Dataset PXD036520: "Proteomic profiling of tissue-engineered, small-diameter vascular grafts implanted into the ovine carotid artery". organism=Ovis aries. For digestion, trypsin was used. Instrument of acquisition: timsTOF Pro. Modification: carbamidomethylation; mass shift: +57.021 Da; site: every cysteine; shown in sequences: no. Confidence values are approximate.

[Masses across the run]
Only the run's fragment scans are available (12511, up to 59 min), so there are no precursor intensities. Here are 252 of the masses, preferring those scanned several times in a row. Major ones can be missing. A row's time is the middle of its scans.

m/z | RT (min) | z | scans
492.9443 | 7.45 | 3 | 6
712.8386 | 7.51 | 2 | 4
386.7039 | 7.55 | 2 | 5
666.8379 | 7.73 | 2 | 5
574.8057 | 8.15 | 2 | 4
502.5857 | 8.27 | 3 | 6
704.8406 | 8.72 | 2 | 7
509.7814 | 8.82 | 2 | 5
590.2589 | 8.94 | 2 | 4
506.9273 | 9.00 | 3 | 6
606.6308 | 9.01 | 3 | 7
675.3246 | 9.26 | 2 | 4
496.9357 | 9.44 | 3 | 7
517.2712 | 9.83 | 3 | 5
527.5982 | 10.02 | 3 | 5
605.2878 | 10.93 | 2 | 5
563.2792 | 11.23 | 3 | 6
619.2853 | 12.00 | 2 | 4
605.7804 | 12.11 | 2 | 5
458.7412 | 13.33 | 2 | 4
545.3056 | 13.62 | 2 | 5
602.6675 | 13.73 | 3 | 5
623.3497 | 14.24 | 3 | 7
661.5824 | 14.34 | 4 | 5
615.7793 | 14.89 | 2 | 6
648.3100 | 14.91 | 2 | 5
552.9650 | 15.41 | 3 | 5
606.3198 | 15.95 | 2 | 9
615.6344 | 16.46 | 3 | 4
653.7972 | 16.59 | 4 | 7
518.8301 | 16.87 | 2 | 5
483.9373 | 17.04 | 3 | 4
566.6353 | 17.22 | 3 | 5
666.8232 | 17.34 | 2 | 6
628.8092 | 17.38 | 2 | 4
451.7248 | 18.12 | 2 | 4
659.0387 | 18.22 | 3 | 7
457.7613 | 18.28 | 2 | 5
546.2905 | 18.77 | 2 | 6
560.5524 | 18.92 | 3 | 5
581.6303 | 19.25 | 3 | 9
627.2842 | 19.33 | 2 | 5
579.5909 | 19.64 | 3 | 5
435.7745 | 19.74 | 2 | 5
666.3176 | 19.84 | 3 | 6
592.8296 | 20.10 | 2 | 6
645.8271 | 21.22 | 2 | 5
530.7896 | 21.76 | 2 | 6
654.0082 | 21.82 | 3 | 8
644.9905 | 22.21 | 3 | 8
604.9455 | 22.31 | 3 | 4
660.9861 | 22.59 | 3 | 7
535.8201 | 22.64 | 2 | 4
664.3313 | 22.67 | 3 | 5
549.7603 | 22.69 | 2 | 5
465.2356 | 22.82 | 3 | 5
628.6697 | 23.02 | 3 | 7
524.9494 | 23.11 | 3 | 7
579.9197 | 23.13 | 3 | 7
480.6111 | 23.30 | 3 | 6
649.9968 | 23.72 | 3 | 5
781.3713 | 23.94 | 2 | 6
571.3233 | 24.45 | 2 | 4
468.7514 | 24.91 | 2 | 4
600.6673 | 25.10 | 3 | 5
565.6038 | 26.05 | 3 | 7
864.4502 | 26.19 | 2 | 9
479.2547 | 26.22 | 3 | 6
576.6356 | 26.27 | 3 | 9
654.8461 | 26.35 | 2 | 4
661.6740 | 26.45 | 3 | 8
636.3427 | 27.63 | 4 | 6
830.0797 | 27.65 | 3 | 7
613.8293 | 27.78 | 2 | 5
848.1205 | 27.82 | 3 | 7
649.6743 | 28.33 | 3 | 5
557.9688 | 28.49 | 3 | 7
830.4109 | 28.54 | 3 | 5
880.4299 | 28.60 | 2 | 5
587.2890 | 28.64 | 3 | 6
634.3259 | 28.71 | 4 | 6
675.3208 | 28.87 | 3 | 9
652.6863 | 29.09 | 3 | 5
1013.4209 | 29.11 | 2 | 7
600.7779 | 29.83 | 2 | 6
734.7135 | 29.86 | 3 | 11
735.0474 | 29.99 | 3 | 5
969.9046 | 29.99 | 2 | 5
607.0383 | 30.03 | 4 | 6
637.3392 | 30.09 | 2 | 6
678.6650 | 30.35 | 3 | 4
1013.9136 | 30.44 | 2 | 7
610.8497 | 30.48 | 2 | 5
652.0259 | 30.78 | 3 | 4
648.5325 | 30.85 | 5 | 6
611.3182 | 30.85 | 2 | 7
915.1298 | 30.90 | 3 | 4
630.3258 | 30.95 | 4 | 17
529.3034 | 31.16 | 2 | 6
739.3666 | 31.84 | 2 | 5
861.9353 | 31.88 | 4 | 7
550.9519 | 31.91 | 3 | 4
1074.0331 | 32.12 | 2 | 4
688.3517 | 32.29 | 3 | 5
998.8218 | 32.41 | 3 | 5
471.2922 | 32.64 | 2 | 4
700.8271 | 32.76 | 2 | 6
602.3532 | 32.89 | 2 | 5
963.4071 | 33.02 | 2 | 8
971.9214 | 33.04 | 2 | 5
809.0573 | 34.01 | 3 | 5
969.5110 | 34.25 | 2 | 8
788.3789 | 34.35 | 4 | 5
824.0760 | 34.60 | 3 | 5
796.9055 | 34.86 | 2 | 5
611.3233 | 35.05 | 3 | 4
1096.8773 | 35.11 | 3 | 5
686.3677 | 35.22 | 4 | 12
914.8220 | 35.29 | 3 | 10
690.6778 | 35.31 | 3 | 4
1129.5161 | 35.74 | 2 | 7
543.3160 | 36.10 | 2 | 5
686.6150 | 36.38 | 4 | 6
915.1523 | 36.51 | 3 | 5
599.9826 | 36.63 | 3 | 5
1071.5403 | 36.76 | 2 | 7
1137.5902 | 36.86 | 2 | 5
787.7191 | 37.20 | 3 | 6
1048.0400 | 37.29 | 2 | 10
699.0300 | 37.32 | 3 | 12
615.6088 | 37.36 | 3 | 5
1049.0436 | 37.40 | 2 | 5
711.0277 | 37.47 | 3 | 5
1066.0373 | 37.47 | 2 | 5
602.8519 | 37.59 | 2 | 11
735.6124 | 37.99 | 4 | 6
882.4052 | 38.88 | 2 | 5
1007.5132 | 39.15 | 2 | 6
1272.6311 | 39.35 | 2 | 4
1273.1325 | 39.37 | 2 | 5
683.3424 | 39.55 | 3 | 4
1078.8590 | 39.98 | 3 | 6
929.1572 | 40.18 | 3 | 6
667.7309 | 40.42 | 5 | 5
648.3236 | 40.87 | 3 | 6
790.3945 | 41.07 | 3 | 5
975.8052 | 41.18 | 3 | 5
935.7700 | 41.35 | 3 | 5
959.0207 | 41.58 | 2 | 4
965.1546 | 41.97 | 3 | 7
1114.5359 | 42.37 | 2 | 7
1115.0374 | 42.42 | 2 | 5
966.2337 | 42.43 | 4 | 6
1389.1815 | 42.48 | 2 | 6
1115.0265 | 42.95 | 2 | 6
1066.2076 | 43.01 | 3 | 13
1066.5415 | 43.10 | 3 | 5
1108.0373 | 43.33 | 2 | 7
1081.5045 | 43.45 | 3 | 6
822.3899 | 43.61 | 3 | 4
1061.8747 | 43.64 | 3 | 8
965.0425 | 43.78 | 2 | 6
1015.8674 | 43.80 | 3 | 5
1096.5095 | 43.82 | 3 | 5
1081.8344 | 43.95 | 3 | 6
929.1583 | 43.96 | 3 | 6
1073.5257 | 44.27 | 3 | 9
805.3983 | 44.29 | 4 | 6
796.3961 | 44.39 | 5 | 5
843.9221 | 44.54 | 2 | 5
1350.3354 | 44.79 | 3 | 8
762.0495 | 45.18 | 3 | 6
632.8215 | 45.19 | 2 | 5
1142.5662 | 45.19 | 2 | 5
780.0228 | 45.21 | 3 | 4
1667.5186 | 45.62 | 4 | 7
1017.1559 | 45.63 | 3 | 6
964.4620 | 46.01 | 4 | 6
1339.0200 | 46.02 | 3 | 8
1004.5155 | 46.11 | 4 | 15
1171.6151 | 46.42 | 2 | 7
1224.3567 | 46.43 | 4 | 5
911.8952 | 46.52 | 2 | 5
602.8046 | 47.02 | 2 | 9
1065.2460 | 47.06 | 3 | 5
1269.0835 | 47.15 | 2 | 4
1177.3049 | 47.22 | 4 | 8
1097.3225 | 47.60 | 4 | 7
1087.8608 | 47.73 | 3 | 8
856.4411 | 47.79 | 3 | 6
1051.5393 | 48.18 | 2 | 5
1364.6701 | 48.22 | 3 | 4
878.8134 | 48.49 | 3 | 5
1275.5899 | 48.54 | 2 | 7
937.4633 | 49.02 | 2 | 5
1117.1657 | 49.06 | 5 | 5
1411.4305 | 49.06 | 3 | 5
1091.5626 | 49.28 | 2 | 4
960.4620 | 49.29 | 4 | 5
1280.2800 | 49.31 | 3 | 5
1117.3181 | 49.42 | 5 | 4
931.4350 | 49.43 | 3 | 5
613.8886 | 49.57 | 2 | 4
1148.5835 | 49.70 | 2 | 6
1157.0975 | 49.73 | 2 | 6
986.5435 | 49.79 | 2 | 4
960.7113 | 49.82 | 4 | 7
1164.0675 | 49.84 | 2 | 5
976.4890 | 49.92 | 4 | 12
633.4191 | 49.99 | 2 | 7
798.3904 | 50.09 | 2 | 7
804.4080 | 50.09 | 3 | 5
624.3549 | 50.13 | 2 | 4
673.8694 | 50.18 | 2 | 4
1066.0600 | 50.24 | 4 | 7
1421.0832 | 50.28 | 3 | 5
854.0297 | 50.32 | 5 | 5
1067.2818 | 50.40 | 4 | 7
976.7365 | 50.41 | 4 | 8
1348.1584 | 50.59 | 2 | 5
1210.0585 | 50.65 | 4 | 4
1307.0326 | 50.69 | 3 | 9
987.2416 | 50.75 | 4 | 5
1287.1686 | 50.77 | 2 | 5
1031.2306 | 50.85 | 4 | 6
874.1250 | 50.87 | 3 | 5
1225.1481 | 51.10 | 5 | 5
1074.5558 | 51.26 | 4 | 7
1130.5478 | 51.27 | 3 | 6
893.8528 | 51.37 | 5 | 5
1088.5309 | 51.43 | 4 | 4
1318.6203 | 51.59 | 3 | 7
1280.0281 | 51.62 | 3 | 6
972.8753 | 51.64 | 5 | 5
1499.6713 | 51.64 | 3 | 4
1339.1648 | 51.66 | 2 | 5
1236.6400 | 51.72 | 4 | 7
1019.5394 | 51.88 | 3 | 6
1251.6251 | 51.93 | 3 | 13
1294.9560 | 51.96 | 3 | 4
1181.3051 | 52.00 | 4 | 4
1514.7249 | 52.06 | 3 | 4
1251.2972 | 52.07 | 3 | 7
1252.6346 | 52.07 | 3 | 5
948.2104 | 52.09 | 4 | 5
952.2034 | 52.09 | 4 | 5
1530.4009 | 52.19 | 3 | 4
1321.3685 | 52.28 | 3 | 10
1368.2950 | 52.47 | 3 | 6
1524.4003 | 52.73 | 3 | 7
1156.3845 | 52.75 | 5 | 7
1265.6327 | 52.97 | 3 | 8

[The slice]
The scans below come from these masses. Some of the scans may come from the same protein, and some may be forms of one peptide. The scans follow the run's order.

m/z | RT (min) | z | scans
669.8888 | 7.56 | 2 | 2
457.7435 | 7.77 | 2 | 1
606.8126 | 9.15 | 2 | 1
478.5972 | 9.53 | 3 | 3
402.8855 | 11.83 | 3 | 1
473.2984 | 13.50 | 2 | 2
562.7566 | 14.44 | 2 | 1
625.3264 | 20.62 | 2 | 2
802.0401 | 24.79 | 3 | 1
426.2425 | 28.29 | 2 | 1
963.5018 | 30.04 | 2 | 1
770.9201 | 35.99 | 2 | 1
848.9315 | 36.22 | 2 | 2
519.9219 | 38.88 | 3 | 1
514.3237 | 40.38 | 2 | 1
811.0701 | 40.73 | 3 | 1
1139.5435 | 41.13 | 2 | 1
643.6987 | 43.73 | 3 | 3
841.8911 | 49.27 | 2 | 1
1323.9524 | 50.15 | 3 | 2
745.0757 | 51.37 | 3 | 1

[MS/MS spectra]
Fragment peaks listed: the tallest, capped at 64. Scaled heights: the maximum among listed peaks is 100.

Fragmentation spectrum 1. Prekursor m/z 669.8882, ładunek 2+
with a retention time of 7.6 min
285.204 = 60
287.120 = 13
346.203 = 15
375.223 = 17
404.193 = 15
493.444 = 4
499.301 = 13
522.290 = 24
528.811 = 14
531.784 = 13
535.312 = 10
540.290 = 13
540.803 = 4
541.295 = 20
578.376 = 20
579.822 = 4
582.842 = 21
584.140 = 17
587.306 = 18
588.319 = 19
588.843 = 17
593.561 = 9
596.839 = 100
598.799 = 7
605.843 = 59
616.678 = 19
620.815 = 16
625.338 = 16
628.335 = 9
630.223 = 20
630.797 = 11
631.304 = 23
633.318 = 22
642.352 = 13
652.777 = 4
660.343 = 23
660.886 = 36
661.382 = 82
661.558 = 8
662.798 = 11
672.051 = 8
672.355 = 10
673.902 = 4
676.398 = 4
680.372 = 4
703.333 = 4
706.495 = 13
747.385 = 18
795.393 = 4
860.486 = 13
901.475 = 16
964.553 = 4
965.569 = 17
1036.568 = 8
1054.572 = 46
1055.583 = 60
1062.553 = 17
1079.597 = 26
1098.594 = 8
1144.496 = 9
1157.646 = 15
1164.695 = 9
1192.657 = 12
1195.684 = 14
Candidates:
1. KRPPVKEEDLK [99%]
Protein: Musculoskeletal, embryonic nuclear protein 1 (MUSTN1, A0AC11CIZ8)
Annotation: 285.204 b2+ | 375.223 y3+ | 531.784 b9-NH3++ | 540.290 b9++ | 578.376 b5+ | 588.319 b10-NH3++ | 596.839 b10++ | 605.843 y10++ | 633.318 y5+ | 660.886 precursor-H2O++ | 661.382 precursor-NH3++ | 860.486 y7+ | 964.553 b8+ | 1036.568 y9-H2O+ | 1054.572 y9+ | 1055.583 y9+ isotope | 1062.553 b9-NH3+ | 1079.597 b9+ | 1192.657 b10+

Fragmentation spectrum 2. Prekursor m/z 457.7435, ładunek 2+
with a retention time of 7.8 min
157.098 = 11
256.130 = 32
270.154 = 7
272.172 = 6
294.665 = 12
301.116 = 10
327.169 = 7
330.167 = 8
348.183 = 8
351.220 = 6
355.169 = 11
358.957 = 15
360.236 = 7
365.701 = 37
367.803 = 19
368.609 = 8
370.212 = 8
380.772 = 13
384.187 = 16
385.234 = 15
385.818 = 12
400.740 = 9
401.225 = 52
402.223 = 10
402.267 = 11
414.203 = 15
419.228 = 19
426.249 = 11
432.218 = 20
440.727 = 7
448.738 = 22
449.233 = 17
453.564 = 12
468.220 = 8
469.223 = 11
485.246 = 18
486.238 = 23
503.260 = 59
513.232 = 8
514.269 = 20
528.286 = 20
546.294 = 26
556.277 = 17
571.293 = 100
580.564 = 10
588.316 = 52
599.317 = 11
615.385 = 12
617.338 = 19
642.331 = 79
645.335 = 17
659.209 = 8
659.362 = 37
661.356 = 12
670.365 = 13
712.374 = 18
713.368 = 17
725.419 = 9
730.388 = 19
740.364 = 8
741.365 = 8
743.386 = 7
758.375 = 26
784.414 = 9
Candidates:
1. [Acetyl]-AAAAGEARR [99%]
Protein: Dihydropteridine reductase (JEQ12_017638, A0A836D0Z4)
Annotation: 157.098 a2+ | 256.130 b3+ | 294.665 y5++ | 327.169 b4+ | 365.701 y7++ | 384.187 b5+ | 385.234 y3-NH3+ | 401.225 y8++ | 448.738 precursor-H2O++ | 449.233 precursor-NH3++ | 513.232 b6+ | 514.269 y4-NH3+ | 571.293 y5-NH3+ | 588.316 y5+ | 642.331 y6-NH3+ | 659.362 y6+ | 712.374 y7-H2O+ | 713.368 y7-NH3+ | 730.388 y7+ | 740.364 b8+ | 784.414 y8-NH3+

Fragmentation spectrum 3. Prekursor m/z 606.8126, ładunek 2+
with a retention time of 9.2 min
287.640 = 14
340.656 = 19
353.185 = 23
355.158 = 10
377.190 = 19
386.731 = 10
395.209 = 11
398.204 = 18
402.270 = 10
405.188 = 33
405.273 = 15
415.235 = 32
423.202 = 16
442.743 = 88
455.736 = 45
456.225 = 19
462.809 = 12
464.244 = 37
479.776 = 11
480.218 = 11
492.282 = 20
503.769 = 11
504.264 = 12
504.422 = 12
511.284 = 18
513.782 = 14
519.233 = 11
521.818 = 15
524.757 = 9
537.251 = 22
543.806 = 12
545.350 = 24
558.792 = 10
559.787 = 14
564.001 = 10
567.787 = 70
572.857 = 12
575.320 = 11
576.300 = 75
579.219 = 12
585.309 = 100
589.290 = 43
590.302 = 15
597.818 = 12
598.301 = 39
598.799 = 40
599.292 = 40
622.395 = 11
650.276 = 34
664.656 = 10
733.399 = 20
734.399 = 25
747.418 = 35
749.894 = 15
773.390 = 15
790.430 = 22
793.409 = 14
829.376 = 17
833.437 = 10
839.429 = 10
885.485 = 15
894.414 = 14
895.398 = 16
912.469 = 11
Candidates:
1. EGVHGGMINK[Carbamyl]K [80%]
2. EGVHGGMINKK[Carbamyl] [10%]
These differ only in where the modification sits.
Protein: Uncharacterized protein (PFN1, A0AC11CUQ5)
Annotation for the leading candidate: 395.209 a4+ | 405.188 b4-H2O+ | 415.235 y3-NH3+ | 423.202 b4+ | 455.736 y8-NH3++ | 464.244 y8++ | 480.218 b5+ | 513.782 y9++ | 519.233 b6-H2O+ | 524.757 b10-H2O++ | 537.251 b6+ | 545.350 y4+ | 598.301 precursor-NH3++ | 598.799 precursor-NH3++ isotope | 650.276 b7-H2O+ | 733.399 y6+ | 773.390 y7-NH3+ | 790.430 y7+ | 895.398 b9+

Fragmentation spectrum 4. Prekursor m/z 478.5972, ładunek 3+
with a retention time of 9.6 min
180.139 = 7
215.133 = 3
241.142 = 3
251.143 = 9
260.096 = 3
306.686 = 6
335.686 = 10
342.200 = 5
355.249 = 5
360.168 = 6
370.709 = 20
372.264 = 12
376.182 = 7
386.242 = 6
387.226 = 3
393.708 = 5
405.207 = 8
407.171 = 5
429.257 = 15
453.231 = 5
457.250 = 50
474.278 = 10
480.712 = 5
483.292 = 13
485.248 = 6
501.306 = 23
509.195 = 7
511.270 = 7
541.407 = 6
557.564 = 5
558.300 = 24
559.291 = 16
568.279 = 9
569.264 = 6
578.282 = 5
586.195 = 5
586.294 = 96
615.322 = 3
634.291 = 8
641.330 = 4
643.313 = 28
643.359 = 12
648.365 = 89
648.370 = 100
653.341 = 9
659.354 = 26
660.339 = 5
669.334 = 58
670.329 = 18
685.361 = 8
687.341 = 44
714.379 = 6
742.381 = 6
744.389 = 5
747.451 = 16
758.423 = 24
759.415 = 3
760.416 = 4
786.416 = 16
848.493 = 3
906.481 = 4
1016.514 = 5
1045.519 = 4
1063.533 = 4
Candidates:
1. ARTGAETVFEKPK [99%]
Protein: Musculoskeletal, embryonic nuclear protein 1 (MUSTN1, A0AC11CIZ8)
Annotation: 372.264 y3+ | 393.708 b8++ | 429.257 a5+ | 457.250 b5+ | 483.292 y4-H2O+ | 501.306 y4+ | 558.300 a6+ | 568.279 b6-H2O+ | 569.264 b6-NH3+ | 586.294 b6+ | 648.370 y5+ | 659.354 a7+ | 669.334 b7-H2O+ | 687.341 b7+ | 747.451 y6+ | 758.423 a8+ | 786.416 b8+ | 848.493 y7+

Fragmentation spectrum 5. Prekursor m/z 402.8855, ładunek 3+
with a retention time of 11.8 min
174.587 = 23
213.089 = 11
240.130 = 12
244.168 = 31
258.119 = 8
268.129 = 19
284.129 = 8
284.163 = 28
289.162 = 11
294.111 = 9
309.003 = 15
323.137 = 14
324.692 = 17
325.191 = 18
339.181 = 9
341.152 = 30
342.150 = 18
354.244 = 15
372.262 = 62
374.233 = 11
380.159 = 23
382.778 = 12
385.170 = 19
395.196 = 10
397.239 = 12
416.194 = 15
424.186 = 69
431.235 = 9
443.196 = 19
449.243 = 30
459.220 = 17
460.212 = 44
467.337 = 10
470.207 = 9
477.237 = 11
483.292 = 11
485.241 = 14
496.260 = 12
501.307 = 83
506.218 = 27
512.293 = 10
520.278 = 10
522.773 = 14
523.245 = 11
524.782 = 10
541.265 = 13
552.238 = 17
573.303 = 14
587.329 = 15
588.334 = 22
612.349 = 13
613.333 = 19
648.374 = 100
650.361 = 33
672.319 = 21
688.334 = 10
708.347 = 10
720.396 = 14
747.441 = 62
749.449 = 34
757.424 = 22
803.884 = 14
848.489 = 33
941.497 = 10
Against scan 4, the neutral mass is about 227.14 Da lighter. Recurring here: scan 4's y3+, y4+, y5+, y6+ and y7+. Moved by the same mass: scan 4's b7+ to 460.212 (b5+ here).
Candidates:
1. TGAETVFEKPK [99%]
Protein: Musculoskeletal, embryonic nuclear protein 1 (MUSTN1, A0AC11CIZ8)
Annotation: 244.168 y2+ | 324.692 y5++ | 341.152 b4-H2O+ | 372.262 y3+ | 460.212 b5+ | 477.237 internal ETVF | 483.292 y4-H2O+ | 501.307 y4+ | 524.782 y9++ | 541.265 b6-H2O+ | 648.374 y5+ | 688.334 b7-H2O+ | 747.441 y6+ | 848.489 y7+

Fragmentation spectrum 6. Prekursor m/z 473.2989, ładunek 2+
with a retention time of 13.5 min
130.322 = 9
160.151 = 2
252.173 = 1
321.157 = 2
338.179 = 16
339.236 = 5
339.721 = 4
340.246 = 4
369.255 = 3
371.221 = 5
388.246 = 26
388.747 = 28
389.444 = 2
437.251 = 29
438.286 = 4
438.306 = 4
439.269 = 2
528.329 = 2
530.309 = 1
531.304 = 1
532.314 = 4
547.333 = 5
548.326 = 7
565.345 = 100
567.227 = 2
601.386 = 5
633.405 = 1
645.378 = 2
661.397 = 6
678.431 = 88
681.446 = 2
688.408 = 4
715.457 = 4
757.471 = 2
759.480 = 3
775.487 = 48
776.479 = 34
Candidates:
1. AVPLKVYR [99%]
Protein: CD59 glycoprotein (JEQ12_006443, A0A6P3YM37)
Annotation: 321.157 y2-NH3+ | 338.179 y2+ | 339.721 y5++ | 388.246 y6++ | 437.251 y3+ | 438.306 internal VPLK | 547.333 y4-H2O+ | 548.326 y4-NH3+ | 565.345 y4+ | 661.397 y5-NH3+ | 678.431 y5+ | 775.487 y6+

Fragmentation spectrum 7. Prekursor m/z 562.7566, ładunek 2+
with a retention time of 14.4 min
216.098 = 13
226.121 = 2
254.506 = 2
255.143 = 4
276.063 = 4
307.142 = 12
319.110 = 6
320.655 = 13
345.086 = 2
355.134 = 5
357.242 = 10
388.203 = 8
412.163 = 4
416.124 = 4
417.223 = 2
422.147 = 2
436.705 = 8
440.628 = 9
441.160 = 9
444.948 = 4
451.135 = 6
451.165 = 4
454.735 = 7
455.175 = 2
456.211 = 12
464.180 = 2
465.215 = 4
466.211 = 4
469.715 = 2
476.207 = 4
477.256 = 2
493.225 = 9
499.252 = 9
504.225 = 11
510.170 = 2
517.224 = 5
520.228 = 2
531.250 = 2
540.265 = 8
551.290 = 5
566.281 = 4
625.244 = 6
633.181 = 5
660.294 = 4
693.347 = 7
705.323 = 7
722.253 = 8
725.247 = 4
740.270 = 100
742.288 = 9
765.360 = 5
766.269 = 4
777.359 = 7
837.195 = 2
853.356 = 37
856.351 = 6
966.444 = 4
Candidates:
1. GTILDCSACK [99%]
Protein: Integrin subunit alpha 1 (ITGA1, A0AC11AUN8)
Annotation: 307.142 y2+ | 465.215 y4+ | 625.244 y5+ | 660.294 b6+ | 722.253 y6-H2O+ | 740.270 y6+ | 853.356 y7+ | 966.444 y8+

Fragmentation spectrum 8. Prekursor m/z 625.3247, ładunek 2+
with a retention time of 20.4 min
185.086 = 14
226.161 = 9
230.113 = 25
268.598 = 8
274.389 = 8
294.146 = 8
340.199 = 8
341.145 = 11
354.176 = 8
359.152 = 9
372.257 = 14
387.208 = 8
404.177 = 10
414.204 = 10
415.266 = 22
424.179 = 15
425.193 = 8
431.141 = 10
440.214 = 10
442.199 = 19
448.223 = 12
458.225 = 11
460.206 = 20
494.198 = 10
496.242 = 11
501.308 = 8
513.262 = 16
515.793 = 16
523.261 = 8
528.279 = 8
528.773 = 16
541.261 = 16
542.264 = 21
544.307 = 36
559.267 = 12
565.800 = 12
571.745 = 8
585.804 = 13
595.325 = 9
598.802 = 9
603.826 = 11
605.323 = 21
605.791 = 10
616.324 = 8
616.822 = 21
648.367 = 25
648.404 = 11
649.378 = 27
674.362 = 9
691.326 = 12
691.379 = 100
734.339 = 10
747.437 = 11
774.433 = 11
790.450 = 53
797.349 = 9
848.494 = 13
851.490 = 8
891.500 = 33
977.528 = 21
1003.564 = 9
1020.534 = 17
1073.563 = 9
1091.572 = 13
Relative to scan 5, the neutral mass is about 43.00 Da heavier. The peaks in common include that scan's b5+. Shifted by that mass: that scan's y3+ to 415.266, y4+ to 544.307, y5+ to 691.379, y6+ to 790.450, y7+ to 891.500.
Candidates:
1. TGAETVFEK[Carbamyl]PK [65%]
2. TGAETVFEKPK[Carbamyl] [25%]
These differ only in where the modification sits.
Protein: Musculoskeletal, embryonic nuclear protein 1 (MUSTN1, A0AC11CIZ8)
Annotation for the leading candidate: 230.113 b3+ | 341.145 b4-H2O+ | 359.152 b4+ | 387.208 y6-NH3++ | 415.266 y3+ | 442.199 b5-H2O+ | 460.206 b5+ | 541.261 b6-H2O+ | 544.307 y4+ | 559.267 b6+ | 565.800 y10-H2O++ | 616.324 precursor-H2O++ | 674.362 y5-NH3+ | 691.379 y5+ | 790.450 y6+ | 891.500 y7+ | 1020.534 y8+ | 1073.563 y9-H2O+ | 1091.572 y9+

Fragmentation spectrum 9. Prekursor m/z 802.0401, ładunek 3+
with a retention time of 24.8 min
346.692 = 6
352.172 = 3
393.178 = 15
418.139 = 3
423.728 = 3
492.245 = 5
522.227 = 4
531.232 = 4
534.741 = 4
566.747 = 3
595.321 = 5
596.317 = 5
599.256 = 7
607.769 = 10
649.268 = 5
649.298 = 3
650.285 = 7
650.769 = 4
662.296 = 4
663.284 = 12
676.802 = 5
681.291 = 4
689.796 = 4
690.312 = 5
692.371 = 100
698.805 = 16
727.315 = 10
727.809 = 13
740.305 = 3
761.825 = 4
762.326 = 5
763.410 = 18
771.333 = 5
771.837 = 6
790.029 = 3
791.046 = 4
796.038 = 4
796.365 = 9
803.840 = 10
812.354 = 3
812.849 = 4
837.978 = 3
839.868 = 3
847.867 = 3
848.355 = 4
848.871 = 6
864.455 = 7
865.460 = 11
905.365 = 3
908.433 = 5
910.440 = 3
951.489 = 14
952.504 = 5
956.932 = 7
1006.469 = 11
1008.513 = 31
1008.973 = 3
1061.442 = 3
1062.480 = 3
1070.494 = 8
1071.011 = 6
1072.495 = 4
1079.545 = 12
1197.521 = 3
Candidates:
1. TYQVMRECEQAGSTAPSVFSR [99%]
Protein: Musculoskeletal, embryonic nuclear protein 1 (MUSTN1, A0AC11CIZ8)
Annotation: 346.692 y6++ | 393.178 b3+ | 418.139 internal CEQ | 423.728 y8-H2O++ | 492.245 b4+ | 534.741 b8++ | 595.321 y5+ | 599.256 b9++ | 663.284 b10++ | 689.796 b11-H2O++ | 692.371 y6+ | 698.805 b11++ | 727.315 b12++ | 761.825 b13-H2O++ | 762.326 b13-NH3++ | 763.410 y7+ | 796.038 precursor-H2O+++ | 796.365 precursor-NH3+++ | 812.354 b14-H2O++ | 812.849 b14-NH3++ | 847.867 b15-H2O++ | 848.355 b15-NH3++ | 864.455 y8+ | 908.433 b7+ | 951.489 y9+ | 956.932 y17++ | 1006.469 y18++ | 1008.513 y10+ | 1070.494 y19++ | 1079.545 y11+ | 1197.521 b9+

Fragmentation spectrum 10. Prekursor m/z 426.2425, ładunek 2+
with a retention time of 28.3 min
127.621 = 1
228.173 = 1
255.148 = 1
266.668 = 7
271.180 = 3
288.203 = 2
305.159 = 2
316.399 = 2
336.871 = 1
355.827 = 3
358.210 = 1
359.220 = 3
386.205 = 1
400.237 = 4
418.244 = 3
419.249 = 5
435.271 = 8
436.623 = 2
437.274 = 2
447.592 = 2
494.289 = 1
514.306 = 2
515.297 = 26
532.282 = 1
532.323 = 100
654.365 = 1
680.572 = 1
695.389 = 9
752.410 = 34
Candidates:
1. VGYPFLR [99%]
Protein: Integrin subunit alpha 1 (ITGA1, A0AC11AUN8)
Annotation: 266.668 y4++ | 271.180 y2-NH3+ | 288.203 y2+ | 358.210 internal PFL | 418.244 y3-NH3+ | 435.271 y3+ | 515.297 y4-NH3+ | 532.323 y4+ | 695.389 y5+ | 752.410 y6+

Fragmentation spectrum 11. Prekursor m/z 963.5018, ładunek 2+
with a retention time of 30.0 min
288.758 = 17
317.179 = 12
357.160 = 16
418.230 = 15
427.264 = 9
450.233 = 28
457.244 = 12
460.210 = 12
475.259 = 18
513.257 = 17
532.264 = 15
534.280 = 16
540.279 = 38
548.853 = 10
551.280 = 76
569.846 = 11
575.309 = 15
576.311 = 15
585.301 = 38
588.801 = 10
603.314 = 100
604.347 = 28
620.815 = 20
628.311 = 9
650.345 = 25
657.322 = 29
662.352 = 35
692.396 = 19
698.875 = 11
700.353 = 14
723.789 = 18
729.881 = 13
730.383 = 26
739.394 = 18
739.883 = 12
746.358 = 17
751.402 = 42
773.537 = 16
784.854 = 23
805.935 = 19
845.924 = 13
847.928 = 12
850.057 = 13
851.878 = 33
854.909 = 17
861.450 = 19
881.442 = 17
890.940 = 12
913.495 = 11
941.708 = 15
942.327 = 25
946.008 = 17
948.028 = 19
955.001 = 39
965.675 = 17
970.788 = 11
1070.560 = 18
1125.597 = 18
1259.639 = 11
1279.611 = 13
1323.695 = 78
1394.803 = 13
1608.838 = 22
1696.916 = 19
Candidates:
1. TKSTGGAPTFNITVTMTAK [99%]
Protein: Uncharacterized protein (PFN1, A0AC11CUQ5)
Annotation: 317.179 b3+ | 418.230 b4+ | 450.233 y4+ | 457.244 b5-H2O+ | 475.259 b5+ | 532.264 b6+ | 551.280 y5+ | 585.301 b7-H2O+ | 603.314 b7+ | 650.345 y6+ | 662.352 y12++ | 700.353 b8+ | 729.881 b15-H2O++ | 730.383 b15-NH3++ | 751.402 y7+ | 845.924 b17-H2O++ | 881.442 b18-H2O++ | 955.001 precursor-NH3++ | 1125.597 y10+ | 1259.639 b13-NH3+ | 1323.695 y12+

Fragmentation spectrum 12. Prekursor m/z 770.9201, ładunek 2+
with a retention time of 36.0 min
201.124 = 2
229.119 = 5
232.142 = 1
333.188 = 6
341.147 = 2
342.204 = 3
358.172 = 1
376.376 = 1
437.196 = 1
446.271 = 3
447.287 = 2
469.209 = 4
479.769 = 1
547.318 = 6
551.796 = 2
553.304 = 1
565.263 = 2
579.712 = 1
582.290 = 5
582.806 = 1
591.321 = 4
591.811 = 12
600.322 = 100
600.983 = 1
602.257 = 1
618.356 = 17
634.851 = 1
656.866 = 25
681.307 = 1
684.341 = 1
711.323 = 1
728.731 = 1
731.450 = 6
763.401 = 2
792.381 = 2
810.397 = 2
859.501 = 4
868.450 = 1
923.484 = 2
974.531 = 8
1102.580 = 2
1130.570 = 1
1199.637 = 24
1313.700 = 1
Candidates:
1. VELPQDQLATLTGR [99%]
Protein: Malate dehydrogenase (JEQ12_012624, A0A6P3EED1)
Annotation: 201.124 a2+ | 229.119 b2+ | 232.142 y2+ | 333.188 y3+ | 341.147 internal PQD | 342.204 b3+ | 446.271 y4+ | 547.318 y5+ | 551.796 y10++ | 582.290 internal PQDQL | 591.321 y11-H2O++ | 591.811 y11-NH3++ | 600.322 y11++ | 618.356 y6+ | 656.866 y12++ | 731.450 y7+ | 792.381 b7-H2O+ | 810.397 b7+ | 859.501 y8+ | 923.484 b8+ | 974.531 y9+ | 1102.580 y10+ | 1199.637 y11+

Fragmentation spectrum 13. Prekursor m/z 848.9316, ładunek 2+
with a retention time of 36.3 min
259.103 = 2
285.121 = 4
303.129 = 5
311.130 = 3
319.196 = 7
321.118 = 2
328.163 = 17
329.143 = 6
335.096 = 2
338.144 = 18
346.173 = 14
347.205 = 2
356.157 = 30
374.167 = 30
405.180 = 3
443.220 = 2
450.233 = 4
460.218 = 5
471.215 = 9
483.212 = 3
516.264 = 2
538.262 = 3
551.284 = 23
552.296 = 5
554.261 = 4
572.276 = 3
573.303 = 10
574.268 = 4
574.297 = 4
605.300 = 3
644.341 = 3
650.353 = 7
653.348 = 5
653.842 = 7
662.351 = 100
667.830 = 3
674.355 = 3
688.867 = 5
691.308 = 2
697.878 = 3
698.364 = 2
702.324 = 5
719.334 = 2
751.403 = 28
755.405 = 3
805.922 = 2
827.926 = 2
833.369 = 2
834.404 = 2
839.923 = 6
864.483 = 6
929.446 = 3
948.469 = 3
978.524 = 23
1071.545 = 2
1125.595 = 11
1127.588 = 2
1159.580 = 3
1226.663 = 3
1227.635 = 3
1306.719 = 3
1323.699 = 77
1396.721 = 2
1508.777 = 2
Relative to scan 11, this peptide measures about 229.14 Da lighter. Recurring here: that scan's y4+, y5+, y6+, y7+, y10+, y12+ and y12++. Moved by the same mass: scan 11's b6+ to 303.129 (b4+ here), b7+ to 374.167 (b5+ here), b8+ to 471.215 (b6+ here).
Candidates:
1. STGGAPTFNITVTMTAK [99%]
Protein: Uncharacterized protein (PFN1, A0AC11CUQ5)
Annotation: 285.121 b4-H2O+ | 303.129 b4+ | 319.196 y3+ | 346.173 a5+ | 356.157 b5-H2O+ | 374.167 b5+ | 405.180 internal TMTA | 450.233 y4+ | 460.218 internal PTFN | 471.215 b6+ | 551.284 y5+ | 554.261 b7-H2O+ | 573.303 internal PTFNI | 650.353 y6+ | 653.348 y12-H2O++ | 653.842 y12-NH3++ | 662.351 y12++ | 688.867 y13-H2O++ | 697.878 y13++ | 719.334 b8+ | 751.403 y7+ | 833.369 b9+ | 839.923 precursor-H2O++ | 864.483 y8+ | 929.446 b10-NH3+ | 978.524 y9+ | 1125.595 y10+ | 1323.699 y12+ | 1508.777 y15+

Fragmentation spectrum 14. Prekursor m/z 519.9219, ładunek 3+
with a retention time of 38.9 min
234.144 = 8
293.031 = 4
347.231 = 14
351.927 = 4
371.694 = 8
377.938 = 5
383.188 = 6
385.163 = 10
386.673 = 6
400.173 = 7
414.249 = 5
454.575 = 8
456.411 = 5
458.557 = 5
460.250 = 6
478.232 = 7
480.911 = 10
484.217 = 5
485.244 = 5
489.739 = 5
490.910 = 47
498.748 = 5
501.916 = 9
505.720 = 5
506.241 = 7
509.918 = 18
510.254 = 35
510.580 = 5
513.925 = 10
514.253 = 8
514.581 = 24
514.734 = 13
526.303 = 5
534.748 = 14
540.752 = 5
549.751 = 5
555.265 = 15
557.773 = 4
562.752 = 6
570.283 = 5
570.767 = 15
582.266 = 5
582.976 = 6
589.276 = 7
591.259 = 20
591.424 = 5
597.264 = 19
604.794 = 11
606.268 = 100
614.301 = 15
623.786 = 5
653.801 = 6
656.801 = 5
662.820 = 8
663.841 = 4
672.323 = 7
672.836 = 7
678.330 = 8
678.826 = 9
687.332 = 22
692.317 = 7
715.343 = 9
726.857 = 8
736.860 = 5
Candidates: unidentified

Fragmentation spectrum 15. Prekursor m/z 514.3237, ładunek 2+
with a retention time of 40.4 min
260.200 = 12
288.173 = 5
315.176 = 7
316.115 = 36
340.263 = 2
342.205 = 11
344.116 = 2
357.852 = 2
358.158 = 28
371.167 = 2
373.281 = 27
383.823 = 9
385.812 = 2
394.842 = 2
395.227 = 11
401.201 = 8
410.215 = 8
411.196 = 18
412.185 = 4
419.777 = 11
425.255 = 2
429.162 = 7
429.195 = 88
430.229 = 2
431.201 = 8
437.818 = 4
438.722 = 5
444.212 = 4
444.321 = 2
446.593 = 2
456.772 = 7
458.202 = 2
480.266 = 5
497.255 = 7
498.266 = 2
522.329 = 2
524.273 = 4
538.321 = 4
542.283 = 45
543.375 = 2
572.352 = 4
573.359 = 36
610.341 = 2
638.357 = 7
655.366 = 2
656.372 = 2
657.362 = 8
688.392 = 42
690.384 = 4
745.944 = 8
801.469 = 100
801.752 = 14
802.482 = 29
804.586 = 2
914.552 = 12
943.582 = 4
Candidates:
1. LLLDEAILK [99%]
Protein: Serine--tRNA ligase, cytoplasmic (JEQ12_000630, A0A836ALT0)
Annotation: 260.200 y2+ | 316.115 internal DEA | 340.263 b3+ | 342.205 internal LLD | 358.158 internal LDE | 373.281 y3+ | 429.195 internal LDEA | 444.321 y4+ | 573.359 y5+ | 655.366 b6+ | 688.392 y6+ | 801.469 y7+ | 914.552 y8+

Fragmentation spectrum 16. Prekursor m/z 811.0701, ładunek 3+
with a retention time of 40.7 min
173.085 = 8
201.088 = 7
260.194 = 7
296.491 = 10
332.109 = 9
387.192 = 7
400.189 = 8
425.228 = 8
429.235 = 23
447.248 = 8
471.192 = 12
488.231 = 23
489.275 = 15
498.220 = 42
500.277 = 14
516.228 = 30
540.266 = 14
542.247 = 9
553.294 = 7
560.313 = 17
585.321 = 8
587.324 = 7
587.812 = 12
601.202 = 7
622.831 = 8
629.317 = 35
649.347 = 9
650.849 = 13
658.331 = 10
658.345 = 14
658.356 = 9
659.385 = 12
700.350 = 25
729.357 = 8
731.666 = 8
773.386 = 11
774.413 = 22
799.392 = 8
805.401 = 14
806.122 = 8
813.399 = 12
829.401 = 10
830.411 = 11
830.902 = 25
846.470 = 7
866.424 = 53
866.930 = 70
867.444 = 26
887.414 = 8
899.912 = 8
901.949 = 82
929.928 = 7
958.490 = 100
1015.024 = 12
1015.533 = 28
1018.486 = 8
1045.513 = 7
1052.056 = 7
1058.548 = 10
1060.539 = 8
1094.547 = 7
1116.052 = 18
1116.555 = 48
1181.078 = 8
Candidates:
1. AEDSLLAADETAAKAEADVASLNR [99%]
Protein: Tropomyosin 1 (TPM1, A0AC11BA39)
Annotation: 201.088 b2+ | 332.109 internal EDS | 429.235 internal DSLL | 488.231 a5+ | 489.275 y4+ | 498.220 b5-H2O+ | 516.228 b5+ | 560.313 y5+ | 587.324 y11++ | 622.831 y12++ | 629.317 b6+ | 649.347 y13-H2O++ | 658.356 y13++ | 659.385 y6+ | 700.350 b7+ | 729.357 b15++ | 773.386 y15++ | 774.413 y7+ | 805.401 precursor-NH3+++ | 829.401 b17++ | 830.902 y16++ | 866.424 y17++ | 866.930 y17++ isotope | 901.949 y18++ | 958.490 y19++ | 1015.024 y20++ | 1015.533 y20++ isotope | 1045.513 y10+ | 1058.548 y21++ | 1116.052 y22++

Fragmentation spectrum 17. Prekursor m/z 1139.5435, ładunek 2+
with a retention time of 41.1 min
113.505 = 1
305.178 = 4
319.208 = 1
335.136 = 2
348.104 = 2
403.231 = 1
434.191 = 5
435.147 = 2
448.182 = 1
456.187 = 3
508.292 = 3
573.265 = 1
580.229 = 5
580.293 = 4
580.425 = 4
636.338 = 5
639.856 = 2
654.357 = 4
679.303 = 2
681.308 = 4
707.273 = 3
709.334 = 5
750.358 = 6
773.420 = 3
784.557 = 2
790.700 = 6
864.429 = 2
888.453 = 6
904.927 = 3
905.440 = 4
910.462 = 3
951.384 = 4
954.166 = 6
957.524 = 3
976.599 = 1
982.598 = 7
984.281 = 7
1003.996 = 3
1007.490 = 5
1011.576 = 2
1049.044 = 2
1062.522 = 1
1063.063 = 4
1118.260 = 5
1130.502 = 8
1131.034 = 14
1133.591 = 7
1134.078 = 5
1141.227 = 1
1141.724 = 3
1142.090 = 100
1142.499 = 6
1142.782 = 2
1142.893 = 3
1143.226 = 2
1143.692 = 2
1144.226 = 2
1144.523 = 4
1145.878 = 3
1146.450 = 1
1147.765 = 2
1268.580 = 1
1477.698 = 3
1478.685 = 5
Candidates:
1. GPVTDLAFSHDGAFLAVCDASK [90%]
Protein: WD repeat domain 1 (WDR1, A0AC11ASA1)
Annotation: 305.178 y3+ | 580.229 y5+ | 636.338 b7-H2O+ | 654.357 b7+ | 679.303 y6+ | 750.358 y7+ | 888.453 b9+ | 904.927 y17++ | 1007.490 b10-H2O+ | 1062.522 y20++ | 1131.034 precursor-NH3++ | 1268.580 b13+ | 1477.698 y14+

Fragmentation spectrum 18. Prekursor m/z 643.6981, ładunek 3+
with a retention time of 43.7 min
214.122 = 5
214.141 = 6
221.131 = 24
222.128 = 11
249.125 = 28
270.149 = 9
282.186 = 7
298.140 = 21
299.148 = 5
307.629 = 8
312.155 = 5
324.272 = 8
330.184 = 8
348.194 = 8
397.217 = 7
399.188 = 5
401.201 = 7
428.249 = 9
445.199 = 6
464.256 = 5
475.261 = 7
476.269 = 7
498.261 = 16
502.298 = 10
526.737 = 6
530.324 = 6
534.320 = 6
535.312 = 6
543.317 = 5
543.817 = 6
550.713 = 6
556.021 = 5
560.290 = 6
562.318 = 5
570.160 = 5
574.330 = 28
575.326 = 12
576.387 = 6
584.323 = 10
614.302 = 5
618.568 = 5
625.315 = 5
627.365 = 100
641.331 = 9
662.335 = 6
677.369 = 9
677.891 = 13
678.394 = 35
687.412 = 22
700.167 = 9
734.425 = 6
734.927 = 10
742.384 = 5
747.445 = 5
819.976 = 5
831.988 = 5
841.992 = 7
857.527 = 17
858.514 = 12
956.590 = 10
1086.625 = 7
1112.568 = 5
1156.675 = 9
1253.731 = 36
Candidates:
1. TFVNITPAEVGILVGKDR [99%]
Protein: Uncharacterized protein (PFN1, A0AC11CUQ5)
Annotation: 221.131 a2+ | 249.125 b2+ | 298.140 internal PAE | 330.184 b3-H2O+ | 348.194 b3+ | 399.188 internal TPAE | 428.249 internal VNIT | 475.261 y4+ | 534.320 y10-H2O++ | 543.317 y10++ | 543.817 y10++ isotope | 574.330 y5+ | 575.326 b5+ | 627.365 y12++ | 677.891 y13++ | 687.412 y6+ | 734.425 y14++ | 734.927 y14++ isotope | 831.988 y16-H2O++ | 857.527 y8+ | 956.590 y9+ | 1112.568 b11-NH3+ | 1156.675 y11+ | 1253.731 y12+

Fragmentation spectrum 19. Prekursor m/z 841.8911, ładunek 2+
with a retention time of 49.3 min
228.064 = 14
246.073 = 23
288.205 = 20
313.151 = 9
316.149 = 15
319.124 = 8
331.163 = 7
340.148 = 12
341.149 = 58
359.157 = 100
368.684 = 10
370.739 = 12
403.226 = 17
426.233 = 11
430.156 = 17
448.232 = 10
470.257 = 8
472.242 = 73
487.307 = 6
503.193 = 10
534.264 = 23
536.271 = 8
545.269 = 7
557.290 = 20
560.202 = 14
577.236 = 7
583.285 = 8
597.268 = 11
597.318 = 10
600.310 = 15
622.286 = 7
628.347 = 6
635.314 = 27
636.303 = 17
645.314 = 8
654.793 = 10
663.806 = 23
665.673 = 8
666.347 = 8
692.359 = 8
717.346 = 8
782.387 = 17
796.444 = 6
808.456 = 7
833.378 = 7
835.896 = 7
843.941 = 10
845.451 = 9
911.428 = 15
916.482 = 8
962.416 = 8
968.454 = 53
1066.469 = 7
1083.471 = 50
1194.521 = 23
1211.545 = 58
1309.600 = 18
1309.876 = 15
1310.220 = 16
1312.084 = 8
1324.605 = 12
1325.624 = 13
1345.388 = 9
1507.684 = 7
Candidates:
1. [Carbamyl]-DSLLQDGEFTMDLR [90%]
Protein: Uncharacterized protein (PFN1, A0AC11CUQ5)
Annotation: 228.064 b2-H2O+ | 246.073 b2+ | 288.205 y2+ | 331.163 a3+ | 341.149 b3-H2O+ | 359.157 b3+ | 403.226 y3+ | 430.156 internal QDGE | 472.242 b4+ | 534.264 y4+ | 597.268 y10-H2O++ | 600.310 b5+ | 635.314 y5+ | 782.387 y6+ | 833.378 precursor-NH3++ | 911.428 y7+ | 968.454 y8+ | 1066.469 y9-NH3+ | 1083.471 y9+ | 1194.521 y10-NH3+ | 1211.545 y10+ | 1324.605 y11+ | 1507.684 y13-NH3+

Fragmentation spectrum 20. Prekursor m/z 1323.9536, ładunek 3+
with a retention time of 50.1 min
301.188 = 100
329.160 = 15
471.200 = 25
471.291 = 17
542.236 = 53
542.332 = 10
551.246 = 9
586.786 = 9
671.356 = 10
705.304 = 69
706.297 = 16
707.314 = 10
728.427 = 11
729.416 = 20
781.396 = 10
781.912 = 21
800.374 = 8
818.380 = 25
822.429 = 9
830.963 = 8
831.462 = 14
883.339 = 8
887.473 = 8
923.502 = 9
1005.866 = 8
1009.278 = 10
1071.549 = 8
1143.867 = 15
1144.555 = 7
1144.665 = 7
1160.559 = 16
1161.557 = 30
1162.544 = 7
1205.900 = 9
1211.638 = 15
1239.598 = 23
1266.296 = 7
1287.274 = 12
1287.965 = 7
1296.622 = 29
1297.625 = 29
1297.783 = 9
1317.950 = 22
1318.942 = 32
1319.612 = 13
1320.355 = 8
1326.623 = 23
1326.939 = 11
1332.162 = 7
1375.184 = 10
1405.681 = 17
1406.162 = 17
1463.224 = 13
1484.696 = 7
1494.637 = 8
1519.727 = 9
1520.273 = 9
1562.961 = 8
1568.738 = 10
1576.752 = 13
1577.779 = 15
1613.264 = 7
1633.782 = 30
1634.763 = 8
Candidates:
1. [Acetyl]-AGWNAYIDNLM[Oxidation]ADGTCQDAAIVGYKDSPSVWAAVPGK [90%]
Protein: Uncharacterized protein (PFN1, A0AC11CUQ5)
Annotation: 301.188 y3+ | 329.160 a3+ | 471.200 b4+ | 471.291 y5+ | 542.236 b5+ | 542.332 y6+ | 671.356 y13++ | 705.304 b6+ | 781.396 y15++ | 800.374 b7-H2O+ | 818.380 b7+ | 822.429 y16-NH3++ | 887.473 y17++ | 1071.549 y21-NH3++ | 1160.559 b10+ | 1296.622 y25++ | 1317.950 precursor-H2O+++ | 1332.162 y26++ | 1405.681 y27++ | 1576.752 y30++

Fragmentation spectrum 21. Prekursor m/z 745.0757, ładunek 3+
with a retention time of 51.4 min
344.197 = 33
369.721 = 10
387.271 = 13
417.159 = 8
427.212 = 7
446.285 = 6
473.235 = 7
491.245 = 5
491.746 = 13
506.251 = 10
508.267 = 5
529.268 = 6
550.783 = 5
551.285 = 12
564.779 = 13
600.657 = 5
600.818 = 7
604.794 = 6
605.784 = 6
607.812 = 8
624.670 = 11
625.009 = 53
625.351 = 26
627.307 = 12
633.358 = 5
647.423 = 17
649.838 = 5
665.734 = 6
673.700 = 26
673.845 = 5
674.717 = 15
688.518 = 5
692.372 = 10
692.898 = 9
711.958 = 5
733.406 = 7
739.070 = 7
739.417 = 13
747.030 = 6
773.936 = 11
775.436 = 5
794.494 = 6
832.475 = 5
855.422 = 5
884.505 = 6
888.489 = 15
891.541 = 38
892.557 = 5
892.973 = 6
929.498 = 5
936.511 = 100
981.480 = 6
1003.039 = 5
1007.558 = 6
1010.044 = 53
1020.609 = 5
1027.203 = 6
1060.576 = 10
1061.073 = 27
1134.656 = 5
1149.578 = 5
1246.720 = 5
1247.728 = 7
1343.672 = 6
Candidates:
1. LTFPLDYHLNQPFIFVLR [99%]
Protein: Serpin family F member 1 (SERPINF1, A0AC11ES69)
Annotation: 344.197 b3-H2O+ | 387.271 y3+ | 473.235 internal FPLD | 550.783 b9++ | 607.812 b10++ | 647.423 y5+ | 673.700 y16+++ | 739.070 precursor-H2O+++ | 773.936 y12++ | 794.494 y6+ | 891.541 y7+ | 936.511 y15++ | 1010.044 y16++ | 1060.576 y17++ | 1246.720 y10+

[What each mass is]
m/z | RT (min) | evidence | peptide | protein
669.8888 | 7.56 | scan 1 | KRPPVKEEDLK | MUSTN1
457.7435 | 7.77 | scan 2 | [Acetyl]-AAAAGEARR | Dihydropteridine reductase (A0A836D0Z4)
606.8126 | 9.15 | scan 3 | EGVHGGMINK[Carbamyl]K (site uncertain) | PFN1
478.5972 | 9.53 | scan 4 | ARTGAETVFEKPK | MUSTN1
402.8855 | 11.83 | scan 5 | TGAETVFEKPK | MUSTN1
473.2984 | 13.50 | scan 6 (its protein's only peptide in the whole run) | AVPLKVYR | CD59 glycoprotein (A0A6P3YM37) (rests on one peptide)
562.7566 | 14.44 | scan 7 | GTILDCSACK | ITGA1
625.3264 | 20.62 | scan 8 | TGAETVFEK[Carbamyl]PK (site uncertain) | MUSTN1
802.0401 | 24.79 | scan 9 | TYQVMRECEQAGSTAPSVFSR | MUSTN1
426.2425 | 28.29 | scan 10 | VGYPFLR | ITGA1
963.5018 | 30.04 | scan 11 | TKSTGGAPTFNITVTMTAK | PFN1
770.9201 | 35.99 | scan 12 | VELPQDQLATLTGR | Malate dehydrogenase (A0A6P3EED1)
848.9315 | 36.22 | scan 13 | STGGAPTFNITVTMTAK | PFN1
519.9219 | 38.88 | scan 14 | unknown | -
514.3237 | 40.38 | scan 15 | LLLDEAILK | Serine--tRNA ligase, cytoplasmic (A0A836ALT0)
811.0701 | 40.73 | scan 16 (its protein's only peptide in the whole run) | AEDSLLAADETAAKAEADVASLNR | TPM1 (rests on one peptide)
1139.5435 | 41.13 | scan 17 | GPVTDLAFSHDGAFLAVCDASK | WDR1
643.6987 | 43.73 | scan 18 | TFVNITPAEVGILVGKDR | PFN1
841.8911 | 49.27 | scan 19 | [Carbamyl]-DSLLQDGEFTMDLR | PFN1
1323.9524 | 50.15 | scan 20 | [Acetyl]-AGWNAYIDNLM[Oxidation]ADGTCQDAAIVGYKDSPSVWAAVPGK | PFN1
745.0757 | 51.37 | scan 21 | LTFPLDYHLNQPFIFVLR | SERPINF1

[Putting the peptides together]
- Scans 1, 4, 5, 8 and 9: 4 peptides of Musculoskeletal, embryonic nuclear protein 1 (MUSTN1, A0AC11CIZ8). These scans cover residues 14-24 and 40-73 of its 82 residues.
- Scans 3, 11, 13, 18, 19 and 20: 6 peptides of Uncharacterized protein (PFN1, A0AC11CUQ5). These scans cover residues 40-94, 114-146 and 155-165 of its 178 residues.
- Scans 7 and 10: 2 peptides of Integrin subunit alpha 1 (ITGA1, A0AC11AUN8). These scans cover residues 887-893 and 1057-1066 of its 1179 residues.